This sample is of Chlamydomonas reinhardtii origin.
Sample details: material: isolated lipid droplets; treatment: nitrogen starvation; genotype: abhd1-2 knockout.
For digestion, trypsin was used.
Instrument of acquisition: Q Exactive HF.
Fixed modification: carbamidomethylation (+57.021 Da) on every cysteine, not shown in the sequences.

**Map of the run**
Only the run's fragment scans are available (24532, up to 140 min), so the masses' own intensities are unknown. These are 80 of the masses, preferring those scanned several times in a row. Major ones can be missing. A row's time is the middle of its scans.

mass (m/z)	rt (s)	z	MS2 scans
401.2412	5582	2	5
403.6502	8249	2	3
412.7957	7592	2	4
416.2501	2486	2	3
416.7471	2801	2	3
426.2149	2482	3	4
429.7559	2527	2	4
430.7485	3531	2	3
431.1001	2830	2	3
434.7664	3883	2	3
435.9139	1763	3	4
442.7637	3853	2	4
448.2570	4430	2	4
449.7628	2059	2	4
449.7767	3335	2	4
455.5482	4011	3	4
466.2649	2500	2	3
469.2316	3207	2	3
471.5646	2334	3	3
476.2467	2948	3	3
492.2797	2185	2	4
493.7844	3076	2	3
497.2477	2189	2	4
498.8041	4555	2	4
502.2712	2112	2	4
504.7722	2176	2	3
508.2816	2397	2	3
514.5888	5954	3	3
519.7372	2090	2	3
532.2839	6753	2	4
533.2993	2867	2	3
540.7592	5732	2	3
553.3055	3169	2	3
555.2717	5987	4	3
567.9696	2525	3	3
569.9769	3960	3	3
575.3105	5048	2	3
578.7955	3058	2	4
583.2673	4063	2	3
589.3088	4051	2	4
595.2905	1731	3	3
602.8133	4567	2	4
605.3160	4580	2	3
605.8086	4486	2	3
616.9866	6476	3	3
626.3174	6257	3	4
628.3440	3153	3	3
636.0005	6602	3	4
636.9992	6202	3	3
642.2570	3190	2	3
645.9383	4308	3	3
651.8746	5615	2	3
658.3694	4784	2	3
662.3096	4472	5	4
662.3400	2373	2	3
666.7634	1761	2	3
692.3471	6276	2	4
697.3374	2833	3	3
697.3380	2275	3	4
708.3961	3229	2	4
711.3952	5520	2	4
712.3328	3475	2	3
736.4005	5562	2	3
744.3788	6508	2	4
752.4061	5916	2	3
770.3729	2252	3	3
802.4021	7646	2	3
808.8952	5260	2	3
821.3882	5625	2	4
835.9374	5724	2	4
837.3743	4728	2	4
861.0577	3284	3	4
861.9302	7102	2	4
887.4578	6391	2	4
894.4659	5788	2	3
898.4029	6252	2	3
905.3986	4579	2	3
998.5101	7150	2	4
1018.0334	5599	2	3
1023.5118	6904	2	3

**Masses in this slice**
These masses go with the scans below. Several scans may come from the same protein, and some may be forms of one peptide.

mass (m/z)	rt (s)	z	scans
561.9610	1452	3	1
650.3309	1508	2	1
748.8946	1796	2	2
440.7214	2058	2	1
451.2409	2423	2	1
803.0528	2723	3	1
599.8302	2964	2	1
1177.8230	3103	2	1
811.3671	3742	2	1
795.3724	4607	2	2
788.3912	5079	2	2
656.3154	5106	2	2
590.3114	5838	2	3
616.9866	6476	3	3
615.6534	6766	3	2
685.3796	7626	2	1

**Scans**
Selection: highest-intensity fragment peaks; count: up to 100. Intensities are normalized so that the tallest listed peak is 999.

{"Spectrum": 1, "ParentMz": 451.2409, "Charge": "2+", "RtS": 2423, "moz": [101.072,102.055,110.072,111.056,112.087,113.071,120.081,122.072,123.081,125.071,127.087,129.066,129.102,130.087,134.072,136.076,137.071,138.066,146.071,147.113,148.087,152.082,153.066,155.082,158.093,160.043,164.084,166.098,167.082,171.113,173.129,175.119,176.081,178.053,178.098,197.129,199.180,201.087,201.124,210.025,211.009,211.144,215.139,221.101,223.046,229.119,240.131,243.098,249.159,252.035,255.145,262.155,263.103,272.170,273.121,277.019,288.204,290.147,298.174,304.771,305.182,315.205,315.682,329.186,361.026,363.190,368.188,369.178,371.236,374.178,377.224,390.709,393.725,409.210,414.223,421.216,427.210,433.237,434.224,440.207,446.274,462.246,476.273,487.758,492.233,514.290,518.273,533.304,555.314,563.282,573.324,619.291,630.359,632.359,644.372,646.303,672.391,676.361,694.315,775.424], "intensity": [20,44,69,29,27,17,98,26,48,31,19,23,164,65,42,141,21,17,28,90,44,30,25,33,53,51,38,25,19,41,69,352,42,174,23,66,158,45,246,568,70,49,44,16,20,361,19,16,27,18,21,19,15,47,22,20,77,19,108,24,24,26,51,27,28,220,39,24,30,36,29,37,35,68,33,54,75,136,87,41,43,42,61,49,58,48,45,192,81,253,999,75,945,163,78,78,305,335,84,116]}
Fragment ions:
y1 +R 175.12
y4 +LAS 446.27
y5 +S 533.30
y6 +P 630.36
y6 2+ 315.68
b2 +[Acetyl]-AS 201.09
b4 +AP 369.18
y1-NH3 158.09
immonium R-NH3 112.09
Match: [Acetyl]-ASAPSLASR [0.99]
Protein: Uncharacterized protein (CHLRE_01g031250v5, A8HQJ9)
Another precursor seems to contribute: VEVPLSEK (2+), giving y1 147.11, b2 229.12, y3 363.19, y4 476.27, y5 573.32, y6 672.39

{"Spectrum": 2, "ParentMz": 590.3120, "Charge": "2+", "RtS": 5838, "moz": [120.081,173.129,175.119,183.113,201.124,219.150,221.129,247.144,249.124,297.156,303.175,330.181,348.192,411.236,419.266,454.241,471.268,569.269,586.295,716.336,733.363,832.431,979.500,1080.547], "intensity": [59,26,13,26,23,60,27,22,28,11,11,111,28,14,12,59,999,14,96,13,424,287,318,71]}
Fragment ions:
y1 +R 175.12
y3 +GA 303.18
y5 +PA 471.27
y6 +D 586.30
y7 +F 733.36
y8 +V 832.43
y9 +F 979.50
y10 +T 1080.55
b2 +VT 201.12
b3 +F 348.19
y5-NH3 454.24
y6-NH3 569.27
y7-NH3 716.34
b2-H2O 183.11
b3-H2O 330.18
a2 173.13
int(FV-CO) 219.15
int(TF-CO) 221.13
int(FV) 247.14
int(TF) 249.12
int(PAGA) 297.16
immonium F 120.08
Match: VTFVFDPAGAR [0.99]
Protein: DUF1365-domain-containing protein (CHLRE_06g269300v5, A0A2K3DN87)

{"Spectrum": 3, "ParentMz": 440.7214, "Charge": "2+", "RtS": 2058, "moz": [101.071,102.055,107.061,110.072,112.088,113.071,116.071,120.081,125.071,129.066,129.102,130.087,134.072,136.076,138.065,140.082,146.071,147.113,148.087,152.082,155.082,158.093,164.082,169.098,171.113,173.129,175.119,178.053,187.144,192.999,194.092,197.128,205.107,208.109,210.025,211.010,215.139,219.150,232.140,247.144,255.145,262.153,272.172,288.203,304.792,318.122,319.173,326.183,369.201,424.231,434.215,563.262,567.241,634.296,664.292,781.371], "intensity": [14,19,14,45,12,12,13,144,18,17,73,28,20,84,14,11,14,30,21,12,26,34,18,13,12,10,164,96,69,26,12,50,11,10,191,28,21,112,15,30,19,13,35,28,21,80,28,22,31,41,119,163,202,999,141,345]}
Fragment ions:
y1 +R 175.12
y3 +VC 434.22
y4 +E 563.26
y5 +A 634.30
y6 +F 781.37
b2 +VF 247.14
y1-NH3 158.09
y2-NH3 318.12
a2 219.15
immonium E 102.06
immonium R-NH3 112.09
immonium F 120.08
Match: VFAEVCR [0.98]
Protein: AB hydrolase-1 domain-containing protein (CHLRE_12g489200v5, A0A2K3D289)

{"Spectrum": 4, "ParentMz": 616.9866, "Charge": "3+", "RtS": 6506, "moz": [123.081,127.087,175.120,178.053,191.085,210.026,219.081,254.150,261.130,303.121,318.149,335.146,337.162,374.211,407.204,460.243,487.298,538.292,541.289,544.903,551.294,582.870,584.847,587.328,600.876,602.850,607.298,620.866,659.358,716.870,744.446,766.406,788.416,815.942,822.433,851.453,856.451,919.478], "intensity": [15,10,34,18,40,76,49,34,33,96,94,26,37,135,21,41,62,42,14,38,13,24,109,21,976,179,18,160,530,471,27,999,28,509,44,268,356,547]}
Fragment ions:
y1 +R 175.12
y7 822.43
y8 +P 919.48
y8 2+ 460.24
y9 2+ +R 538.29
y11 2+ +LE 659.36
y12 2+ +D 716.87
y13 2+ +V 766.41
y14 2+ +V 815.94
y15 2+ +A 851.45
b2 +M[Oxidation]A 219.08
b3 +V 318.15
b3-CH4SO 254.15
a2 191.09
Match: M[Oxidation]AVVDLERPPAW[Trp->Kynurenin]FAAR [0.80]
Protein: DUF1365-domain-containing protein (CHLRE_06g269300v5, A0A2K3DN87), if the peptide is right

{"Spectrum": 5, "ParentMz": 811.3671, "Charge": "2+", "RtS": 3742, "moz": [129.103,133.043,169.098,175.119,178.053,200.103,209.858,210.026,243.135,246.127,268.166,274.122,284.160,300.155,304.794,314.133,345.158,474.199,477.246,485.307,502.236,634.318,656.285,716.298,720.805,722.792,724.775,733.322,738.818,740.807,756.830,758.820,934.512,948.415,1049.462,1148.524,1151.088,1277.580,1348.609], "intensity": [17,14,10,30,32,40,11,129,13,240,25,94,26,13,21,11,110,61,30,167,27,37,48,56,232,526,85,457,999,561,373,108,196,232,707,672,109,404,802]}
Fragment ions:
y1 +R 175.12
y5 733.32
y7 +NT 948.42
y8 +T 1049.46
y9 +V 1148.52
y10 +E 1277.58
y11 +A 1348.61
b2 +CI 274.12
b3 +A 345.16
b4 +E 474.20
y5-NH3 716.30
a1 133.04
a2 246.13
int(AEV) 300.16
Match: CIAEVTNTPW[Dioxidation]NER [0.85]
Protein: DUF1365-domain-containing protein (CHLRE_06g269300v5, A0A2K3DN87)

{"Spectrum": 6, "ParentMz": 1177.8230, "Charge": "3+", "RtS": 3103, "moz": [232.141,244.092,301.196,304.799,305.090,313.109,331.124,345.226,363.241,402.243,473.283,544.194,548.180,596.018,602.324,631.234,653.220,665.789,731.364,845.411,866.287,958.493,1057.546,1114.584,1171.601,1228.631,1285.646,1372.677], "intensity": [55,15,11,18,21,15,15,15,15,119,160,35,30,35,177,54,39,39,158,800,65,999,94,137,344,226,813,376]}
Fragment ions:
y2 +GR 232.14
y3 +L 345.23
y4 +G 402.24
y5 +A 473.28
y6 +E 602.32
y7 +E 731.36
y8 +N 845.41
y9 +L 958.49
y10 +V 1057.55
y11 +G 1114.58
y12 +G 1171.60
y13 +G 1228.63
y14 +G 1285.65
y15 +S 1372.68
b3 +CGS 305.09
b7 653.22
b6-H2O 548.18
b10-H2O 866.29
int(NE) 244.09
Match: CGSSSSSSGSSSSSGSSSSSSSSSSSGGGGVLNEEAGLGR [0.90]
Protein: DUF1365-domain-containing protein (CHLRE_06g269300v5, A0A2K3DN87)

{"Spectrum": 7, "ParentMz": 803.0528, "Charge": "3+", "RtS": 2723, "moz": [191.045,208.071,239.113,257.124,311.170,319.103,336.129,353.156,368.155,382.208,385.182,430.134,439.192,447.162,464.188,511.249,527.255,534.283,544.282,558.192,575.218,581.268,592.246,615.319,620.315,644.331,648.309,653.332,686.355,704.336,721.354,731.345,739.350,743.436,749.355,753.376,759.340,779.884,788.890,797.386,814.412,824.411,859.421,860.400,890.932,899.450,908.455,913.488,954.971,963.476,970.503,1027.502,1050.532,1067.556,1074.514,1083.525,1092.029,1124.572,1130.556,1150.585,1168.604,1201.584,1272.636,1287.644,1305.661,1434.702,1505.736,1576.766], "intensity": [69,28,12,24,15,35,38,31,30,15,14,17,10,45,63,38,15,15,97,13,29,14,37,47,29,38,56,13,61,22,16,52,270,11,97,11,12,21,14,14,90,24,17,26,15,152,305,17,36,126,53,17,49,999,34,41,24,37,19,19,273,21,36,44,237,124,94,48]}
Fragment ions: nothing assigned
Match: no peptide assigned

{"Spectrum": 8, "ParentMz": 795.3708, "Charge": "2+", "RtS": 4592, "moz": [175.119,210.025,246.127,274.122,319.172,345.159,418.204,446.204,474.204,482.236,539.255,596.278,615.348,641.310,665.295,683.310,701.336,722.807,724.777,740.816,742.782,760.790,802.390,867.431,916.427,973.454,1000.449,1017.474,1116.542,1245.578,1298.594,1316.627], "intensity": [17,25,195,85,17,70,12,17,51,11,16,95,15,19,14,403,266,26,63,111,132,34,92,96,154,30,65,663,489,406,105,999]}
Against scan 5, the neutral mass is about 31.99 Da lighter. Recurring here: scan 5's b2, b3, b4 and y1. Shifted by that mass: that scan's y5 to 701.34, y7 to 916.43, y8 to 1017.47, y9 to 1116.54, y10 to 1245.58.
Fragment ions:
y1 +R 175.12
y3 +NE 418.20
y5 +PW 701.34
y6 +T 802.39
y7 +N 916.43
y8 +T 1017.47
y9 +V 1116.54
y10 +E 1245.58
y11 +A 1316.63
b2 +CI 274.12
b3 +A 345.16
b4 +E 474.20
y8-NH3 1000.45
a2 246.13
a4 446.20
Match: CIAEVTNTPWNER [0.99]
Protein: DUF1365-domain-containing protein (CHLRE_06g269300v5, A0A2K3DN87)

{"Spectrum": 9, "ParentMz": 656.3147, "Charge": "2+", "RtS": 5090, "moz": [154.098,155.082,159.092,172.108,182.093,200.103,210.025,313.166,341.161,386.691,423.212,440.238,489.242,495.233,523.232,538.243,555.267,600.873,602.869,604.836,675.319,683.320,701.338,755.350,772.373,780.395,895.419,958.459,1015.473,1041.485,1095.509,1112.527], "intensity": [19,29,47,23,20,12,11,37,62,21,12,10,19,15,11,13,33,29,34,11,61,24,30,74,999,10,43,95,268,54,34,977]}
Fragment ions:
y4 489.24
y5 +W 675.32
y6 +P 772.37
y6 2+ 386.69
y7 +W 958.46
y8 +G 1015.47
y9 +P 1112.53
b2 +QA 200.10
y6-NH3 755.35
y9-NH3 1095.51
b2-H2O 182.09
b5-NH3 523.23
a2 172.11
int(PG) 155.08
int(PGW) 341.16
int(PWR) 440.24
int(PWRD) 555.27
int(PGWPWR) 780.40
immonium W 159.09
Match: QAPGWPWRDQA [0.99]
Protein: DUF1365-domain-containing protein (CHLRE_06g269300v5, A0A2K3DN87)

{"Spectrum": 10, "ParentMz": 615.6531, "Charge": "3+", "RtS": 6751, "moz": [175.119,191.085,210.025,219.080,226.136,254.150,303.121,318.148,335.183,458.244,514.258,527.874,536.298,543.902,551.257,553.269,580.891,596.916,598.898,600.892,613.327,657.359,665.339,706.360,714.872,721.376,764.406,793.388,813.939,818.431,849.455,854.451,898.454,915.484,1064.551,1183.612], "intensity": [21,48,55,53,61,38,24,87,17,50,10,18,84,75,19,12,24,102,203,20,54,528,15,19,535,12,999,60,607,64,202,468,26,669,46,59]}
Fragment ions:
y1 +R 175.12
y6 721.38
y7 +P 818.43
y8 +P 915.48
y8 2+ 458.24
y9 2+ +R 536.30
y11 2+ +LE 657.36
y12 2+ +D 714.87
y13 2+ +V 764.41
y14 2+ +V 813.94
y15 2+ +A 849.46
b2 +M[Oxidation]A 219.08
b3 +V 318.15
y8-NH3 898.45
y12-NH3 2+ 706.36
b3-CH4SO 254.15
a2 191.09
int(DLER) 514.26
Match: M[Oxidation]AVVDLERPPAWFAAR [0.99]
Protein: DUF1365-domain-containing protein (CHLRE_06g269300v5, A0A2K3DN87)

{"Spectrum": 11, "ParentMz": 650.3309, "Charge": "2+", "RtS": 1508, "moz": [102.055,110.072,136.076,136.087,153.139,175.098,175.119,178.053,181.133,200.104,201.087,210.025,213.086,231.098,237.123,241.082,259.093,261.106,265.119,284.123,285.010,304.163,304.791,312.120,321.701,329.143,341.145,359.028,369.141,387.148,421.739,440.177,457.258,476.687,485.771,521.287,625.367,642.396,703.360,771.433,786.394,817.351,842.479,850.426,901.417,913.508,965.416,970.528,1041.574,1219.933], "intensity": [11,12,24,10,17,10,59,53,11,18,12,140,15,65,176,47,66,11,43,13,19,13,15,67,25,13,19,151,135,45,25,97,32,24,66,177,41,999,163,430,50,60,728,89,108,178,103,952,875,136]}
Fragment ions:
y1 +R 175.12
y2 +E 304.16
y5 +PKL 642.40
y6 +E 771.43
y7 +A 842.48
y7 2+ 421.74
y8 +A 913.51
y8 2+ 457.26
y9 +G 970.53
y9 2+ 485.77
y10 +A 1041.57
y10 2+ 521.29
b2 +EE 259.09
b4 +AG 387.15
y5-NH3 625.37
b2-H2O 241.08
b3-H2O 312.12
b4-H2O 369.14
b5-H2O 440.18
a1 102.06
a2 231.10
int(AGA) 200.10
int(EA) 201.09
int(EAGA) 329.14
Match: EEAGAAEPKLER [0.99]
Protein: DUF1365-domain-containing protein (CHLRE_06g269300v5, A0A2K3DN87)

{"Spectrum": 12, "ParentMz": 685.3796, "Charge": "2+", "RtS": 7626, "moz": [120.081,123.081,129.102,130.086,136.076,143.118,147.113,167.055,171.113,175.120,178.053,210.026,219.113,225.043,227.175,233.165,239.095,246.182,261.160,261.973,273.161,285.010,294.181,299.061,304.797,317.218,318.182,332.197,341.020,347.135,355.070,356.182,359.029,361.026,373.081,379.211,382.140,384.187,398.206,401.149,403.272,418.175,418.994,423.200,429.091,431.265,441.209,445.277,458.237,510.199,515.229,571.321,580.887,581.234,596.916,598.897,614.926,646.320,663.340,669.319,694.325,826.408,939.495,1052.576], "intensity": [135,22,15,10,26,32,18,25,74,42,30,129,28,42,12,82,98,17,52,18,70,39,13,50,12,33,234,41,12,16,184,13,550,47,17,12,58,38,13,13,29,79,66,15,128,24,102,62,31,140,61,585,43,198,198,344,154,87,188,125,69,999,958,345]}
Fragment ions:
y1 +K 147.11
y2 +V 246.18
y3 +A 317.22
y4 +Q 445.28
y5 +W[Dioxidation] 663.34
y6 +Y 826.41
y7 +I 939.50
y8 +L 1052.58
b2 +VA 171.11
b3 +F 318.18
b4 +L 431.27
y1-H2O 129.10
y1-NH3 130.09
y5-NH3 646.32
a2 143.12
a4 403.27
int(AF) 219.11
int(LI) 227.18
int(FL-CO) 233.17
int(FL) 261.16
int(AFL) 332.20
int(W[Dioxidation]Q) 347.14
int(YW[Dioxidation]) 382.14
int(W[Dioxidation]QA) 418.18
int(YW[Dioxidation]Q) 510.20
int(YW[Dioxidation]QA) 581.23
immonium F 120.08
immonium Y 136.08
Match: VAFLIYW[Dioxidation]QAVK [0.90]
Protein: DUF1365-domain-containing protein (CHLRE_06g269300v5, A0A2K3DN87)

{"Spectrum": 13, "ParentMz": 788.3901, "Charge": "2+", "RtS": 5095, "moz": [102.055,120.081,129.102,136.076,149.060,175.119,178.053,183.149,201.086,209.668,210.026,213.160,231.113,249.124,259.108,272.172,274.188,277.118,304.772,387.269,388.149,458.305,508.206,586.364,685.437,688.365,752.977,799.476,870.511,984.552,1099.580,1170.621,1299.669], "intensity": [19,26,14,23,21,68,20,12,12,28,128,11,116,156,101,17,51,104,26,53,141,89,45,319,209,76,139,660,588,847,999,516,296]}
Fragment ions:
y1 +R 175.12
y2 +V 274.19
y3 +L 387.27
y4 +A 458.31
y5 +Q 586.36
y6 +V 685.44
y7 +N 799.48
y8 +A 870.51
y9 +N 984.55
y10 +D 1099.58
y11 +A 1170.62
y12 +E 1299.67
b2 +EF 277.12
b2-H2O 259.11
b3-H2O 388.15
a1 102.06
a2 249.12
int(EA) 201.09
int(LV) 213.16
immonium F 120.08
Match: EFEADNANVQALVR [0.99]
Protein: Uncharacterized protein (CHLRE_12g534600v5, A8IVN6)

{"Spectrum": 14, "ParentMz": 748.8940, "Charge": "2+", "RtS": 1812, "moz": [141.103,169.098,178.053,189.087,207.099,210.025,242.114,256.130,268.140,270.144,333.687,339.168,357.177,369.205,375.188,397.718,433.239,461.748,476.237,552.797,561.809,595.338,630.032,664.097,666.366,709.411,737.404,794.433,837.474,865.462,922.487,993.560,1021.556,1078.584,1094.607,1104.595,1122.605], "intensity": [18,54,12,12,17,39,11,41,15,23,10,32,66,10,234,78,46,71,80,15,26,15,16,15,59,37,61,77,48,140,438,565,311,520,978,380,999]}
Fragment ions:
y2 +ST 207.10
y4 +PA 375.19
y5 +T 476.24
b6 595.34
b7 +A 666.37
b8 +A 737.40
b8 2+ 369.21
b9 +G 794.43
b9 2+ 397.72
b10 +A 865.46
b10 2+ 433.24
b11 +G 922.49
b11 2+ 461.75
b12 +V 1021.56
b13 +T 1122.61
b13 2+ 561.81
y2-H2O 189.09
y4-H2O 357.18
b2-NH3 268.14
b13-H2O 1104.60
b13-H2O 2+ 552.80
a8 709.41
a10 837.47
a12 993.56
a13 1094.61
int(PA-CO) 141.10
int(PA) 169.10
int(PAS) 256.13
int(TPA) 270.14
Match: QRPAAAAAGAGVTPAST [0.98]
Protein: Uncharacterized protein (CHLRE_02g142950v5, A0A2K3E421)

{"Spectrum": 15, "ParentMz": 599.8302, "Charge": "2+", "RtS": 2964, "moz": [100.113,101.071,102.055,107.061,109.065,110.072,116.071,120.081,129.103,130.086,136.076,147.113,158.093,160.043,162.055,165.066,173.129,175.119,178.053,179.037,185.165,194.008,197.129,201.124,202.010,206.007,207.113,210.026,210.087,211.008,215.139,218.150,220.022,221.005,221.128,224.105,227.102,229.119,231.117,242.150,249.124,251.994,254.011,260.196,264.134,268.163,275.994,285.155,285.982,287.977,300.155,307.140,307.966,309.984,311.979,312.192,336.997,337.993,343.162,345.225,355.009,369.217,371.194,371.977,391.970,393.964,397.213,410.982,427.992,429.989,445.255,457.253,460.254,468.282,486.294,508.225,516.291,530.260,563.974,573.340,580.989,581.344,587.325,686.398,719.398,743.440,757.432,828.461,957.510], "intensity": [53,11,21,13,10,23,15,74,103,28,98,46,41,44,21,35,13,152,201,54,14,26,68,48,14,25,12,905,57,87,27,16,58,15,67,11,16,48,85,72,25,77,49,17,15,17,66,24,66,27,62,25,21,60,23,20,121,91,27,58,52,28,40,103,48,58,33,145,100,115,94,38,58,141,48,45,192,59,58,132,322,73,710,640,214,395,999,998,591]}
Fragment ions:
y1 +R 175.12
y4 +AQA 445.26
y5 +A 516.29
y6 +A 587.33
y7 +V 686.40
y8 +A 757.43
y9 +A 828.46
y10 +E 957.51
b3 +AAV 242.15
b4 +E 371.19
y1-NH3 158.09
int(VE-CO) 201.12
int(VE) 229.12
int(AVE) 300.16
immonium Q 101.07
immonium E 102.06
Match: AAVEAAVAAAQAR [0.99]
Protein: Uncharacterized protein (CHLRE_01g049900v5, A0A2K3E7Y7)

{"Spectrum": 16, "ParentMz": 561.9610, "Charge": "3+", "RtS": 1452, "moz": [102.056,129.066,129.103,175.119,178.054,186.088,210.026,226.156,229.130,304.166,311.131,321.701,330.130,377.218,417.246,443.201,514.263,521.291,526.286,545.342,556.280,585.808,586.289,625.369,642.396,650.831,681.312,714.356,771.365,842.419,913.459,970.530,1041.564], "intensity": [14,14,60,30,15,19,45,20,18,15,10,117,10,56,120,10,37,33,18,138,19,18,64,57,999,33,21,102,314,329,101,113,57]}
Relative to scan 11, this peptide measures about 384.21 Da heavier. Recurring here: that scan's y1, y2, y5, y9, y10 and y10 2+. Shifted by that mass: that scan's b4 to 771.37 (b9 here).
Fragment ions:
y1 +R 175.12
y2 +E 304.17
y3 +L 417.25
y4 +K 545.34
y5 +P 642.40
y5 2+ 321.70
y9 970.53
y10 +A 1041.56
y10 2+ 521.29
y11 2+ +E 585.81
b2 +GA 129.07
b3 +G 186.09
b6 +AKE 514.26
b9 +EAG 771.37
y5-NH3 625.37
y6-H2O 2+ 377.22
prec-NH3 3+ 556.28
int(PK) 226.16
int(EEA) 330.13
immonium E 102.06
Match: GAGAKEEAGAAEPKLER [0.99]
Protein: DUF1365-domain-containing protein (CHLRE_06g269300v5, A0A2K3DN87)

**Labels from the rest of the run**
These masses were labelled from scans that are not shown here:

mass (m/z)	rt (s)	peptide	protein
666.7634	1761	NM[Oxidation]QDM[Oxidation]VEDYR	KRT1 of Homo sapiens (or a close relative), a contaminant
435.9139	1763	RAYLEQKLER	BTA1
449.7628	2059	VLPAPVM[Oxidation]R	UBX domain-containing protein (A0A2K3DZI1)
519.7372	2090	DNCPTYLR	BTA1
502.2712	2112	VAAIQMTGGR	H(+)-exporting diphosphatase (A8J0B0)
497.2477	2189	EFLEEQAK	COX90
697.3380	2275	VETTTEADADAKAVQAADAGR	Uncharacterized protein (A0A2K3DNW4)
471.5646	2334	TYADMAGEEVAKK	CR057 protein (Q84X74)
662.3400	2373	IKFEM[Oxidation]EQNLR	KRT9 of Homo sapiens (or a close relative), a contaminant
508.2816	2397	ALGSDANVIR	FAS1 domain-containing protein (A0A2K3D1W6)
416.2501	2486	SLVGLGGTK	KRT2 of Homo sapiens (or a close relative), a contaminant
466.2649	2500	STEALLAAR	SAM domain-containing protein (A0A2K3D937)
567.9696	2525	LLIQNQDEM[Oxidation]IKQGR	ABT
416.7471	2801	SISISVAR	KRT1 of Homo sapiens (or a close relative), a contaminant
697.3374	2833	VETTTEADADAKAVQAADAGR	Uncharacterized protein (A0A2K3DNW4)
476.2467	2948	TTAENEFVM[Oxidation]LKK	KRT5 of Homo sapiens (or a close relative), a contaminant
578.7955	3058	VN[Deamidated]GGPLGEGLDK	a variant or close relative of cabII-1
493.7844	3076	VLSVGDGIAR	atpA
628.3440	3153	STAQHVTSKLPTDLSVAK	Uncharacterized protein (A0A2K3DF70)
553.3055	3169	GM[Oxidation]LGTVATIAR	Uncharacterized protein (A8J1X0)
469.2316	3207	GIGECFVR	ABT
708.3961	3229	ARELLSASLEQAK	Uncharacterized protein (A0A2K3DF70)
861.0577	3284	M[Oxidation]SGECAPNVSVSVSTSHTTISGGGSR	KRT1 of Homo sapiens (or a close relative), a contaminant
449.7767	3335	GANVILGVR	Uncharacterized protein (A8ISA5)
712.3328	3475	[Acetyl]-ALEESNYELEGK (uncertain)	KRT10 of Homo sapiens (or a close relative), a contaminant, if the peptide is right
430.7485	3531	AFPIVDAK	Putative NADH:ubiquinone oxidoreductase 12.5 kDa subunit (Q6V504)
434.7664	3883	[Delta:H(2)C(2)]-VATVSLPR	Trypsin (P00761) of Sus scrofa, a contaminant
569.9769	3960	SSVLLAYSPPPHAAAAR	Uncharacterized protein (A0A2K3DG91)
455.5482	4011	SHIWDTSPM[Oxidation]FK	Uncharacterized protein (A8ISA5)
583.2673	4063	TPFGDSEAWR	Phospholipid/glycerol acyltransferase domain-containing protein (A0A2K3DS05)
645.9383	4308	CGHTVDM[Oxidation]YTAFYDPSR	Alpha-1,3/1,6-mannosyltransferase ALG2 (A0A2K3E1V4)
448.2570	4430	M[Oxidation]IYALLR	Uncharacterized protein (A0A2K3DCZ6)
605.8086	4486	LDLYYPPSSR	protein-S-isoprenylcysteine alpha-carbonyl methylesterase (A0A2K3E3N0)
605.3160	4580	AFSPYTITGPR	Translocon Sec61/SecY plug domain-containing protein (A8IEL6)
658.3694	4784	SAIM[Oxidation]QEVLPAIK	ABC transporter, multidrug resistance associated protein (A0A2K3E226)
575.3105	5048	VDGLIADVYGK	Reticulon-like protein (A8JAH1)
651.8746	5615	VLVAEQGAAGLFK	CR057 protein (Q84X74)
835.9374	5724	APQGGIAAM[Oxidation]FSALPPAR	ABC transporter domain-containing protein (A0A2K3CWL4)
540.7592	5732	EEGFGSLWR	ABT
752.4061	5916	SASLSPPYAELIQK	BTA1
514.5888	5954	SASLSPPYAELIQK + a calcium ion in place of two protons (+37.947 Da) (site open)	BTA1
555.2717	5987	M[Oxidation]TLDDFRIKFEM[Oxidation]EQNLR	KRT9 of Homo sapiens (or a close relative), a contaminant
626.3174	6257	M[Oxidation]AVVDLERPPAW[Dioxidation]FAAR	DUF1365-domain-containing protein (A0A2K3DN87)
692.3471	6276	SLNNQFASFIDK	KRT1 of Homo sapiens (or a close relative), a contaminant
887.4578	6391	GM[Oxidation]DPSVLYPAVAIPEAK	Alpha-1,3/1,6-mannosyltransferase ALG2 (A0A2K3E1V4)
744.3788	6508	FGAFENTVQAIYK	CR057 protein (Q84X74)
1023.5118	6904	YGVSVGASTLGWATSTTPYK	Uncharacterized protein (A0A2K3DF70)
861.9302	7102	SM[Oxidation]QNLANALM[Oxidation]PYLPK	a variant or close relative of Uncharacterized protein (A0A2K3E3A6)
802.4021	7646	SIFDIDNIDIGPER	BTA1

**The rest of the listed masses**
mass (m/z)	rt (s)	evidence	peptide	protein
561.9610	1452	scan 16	GAGAKEEAGAAEPKLER	DUF1365-domain-containing protein (A0A2K3DN87)
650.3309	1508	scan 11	EEAGAAEPKLER	DUF1365-domain-containing protein (A0A2K3DN87)
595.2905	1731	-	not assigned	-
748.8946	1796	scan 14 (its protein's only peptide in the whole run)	QRPAAAAAGAGVTPAST	Uncharacterized protein (A0A2K3E421) (rests on one peptide)
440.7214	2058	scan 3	VFAEVCR	AB hydrolase-1 domain-containing protein (A0A2K3D289)
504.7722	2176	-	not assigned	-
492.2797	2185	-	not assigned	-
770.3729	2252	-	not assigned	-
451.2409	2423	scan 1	[Acetyl]-ASAPSLASR	Uncharacterized protein (A8HQJ9)
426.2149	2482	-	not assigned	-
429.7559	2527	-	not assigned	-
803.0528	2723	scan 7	not assigned	-
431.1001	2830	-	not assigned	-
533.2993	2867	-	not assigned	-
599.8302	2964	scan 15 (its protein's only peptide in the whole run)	AAVEAAVAAAQAR	Uncharacterized protein (A0A2K3E7Y7) (rests on one peptide)
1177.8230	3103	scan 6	CGSSSSSSGSSSSSGSSSSSSSSSSSGGGGVLNEEAGLGR	DUF1365-domain-containing protein (A0A2K3DN87)
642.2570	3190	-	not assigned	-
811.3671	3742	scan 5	CIAEVTNTPW[Dioxidation]NER	DUF1365-domain-containing protein (A0A2K3DN87)
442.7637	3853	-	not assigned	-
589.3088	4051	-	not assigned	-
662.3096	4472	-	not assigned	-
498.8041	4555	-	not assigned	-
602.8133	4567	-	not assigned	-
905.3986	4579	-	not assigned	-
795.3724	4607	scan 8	CIAEVTNTPWNER	DUF1365-domain-containing protein (A0A2K3DN87)
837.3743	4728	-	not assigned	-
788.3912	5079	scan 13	EFEADNANVQALVR	Uncharacterized protein (A8IVN6)
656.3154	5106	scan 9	QAPGWPWRDQA	DUF1365-domain-containing protein (A0A2K3DN87)
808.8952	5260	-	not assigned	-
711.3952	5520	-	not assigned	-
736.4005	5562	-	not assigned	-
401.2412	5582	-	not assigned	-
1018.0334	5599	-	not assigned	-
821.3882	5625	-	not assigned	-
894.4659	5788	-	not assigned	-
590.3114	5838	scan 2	VTFVFDPAGAR	DUF1365-domain-containing protein (A0A2K3DN87)
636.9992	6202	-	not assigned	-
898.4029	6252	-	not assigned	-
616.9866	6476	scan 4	M[Oxidation]AVVDLERPPAW[Trp->Kynurenin]FAAR (uncertain)	DUF1365-domain-containing protein (A0A2K3DN87), if the peptide is right
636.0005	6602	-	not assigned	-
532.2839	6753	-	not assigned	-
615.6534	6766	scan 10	M[Oxidation]AVVDLERPPAWFAAR	DUF1365-domain-containing protein (A0A2K3DN87)
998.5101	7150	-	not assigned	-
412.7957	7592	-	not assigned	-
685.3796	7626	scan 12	VAFLIYW[Dioxidation]QAVK	DUF1365-domain-containing protein (A0A2K3DN87)
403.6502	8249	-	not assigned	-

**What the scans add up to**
- Scans 2, 5, 6, 8, 9, 10, 11, 12 and 16: 8 peptides of DUF1365-domain-containing protein (CHLRE_06g269300v5, A0A2K3DN87). These scans cover residues 1-16, 73-113, 165-204, 215-225 and 349-359 of its 359 residues. Scan 4 may belong here too.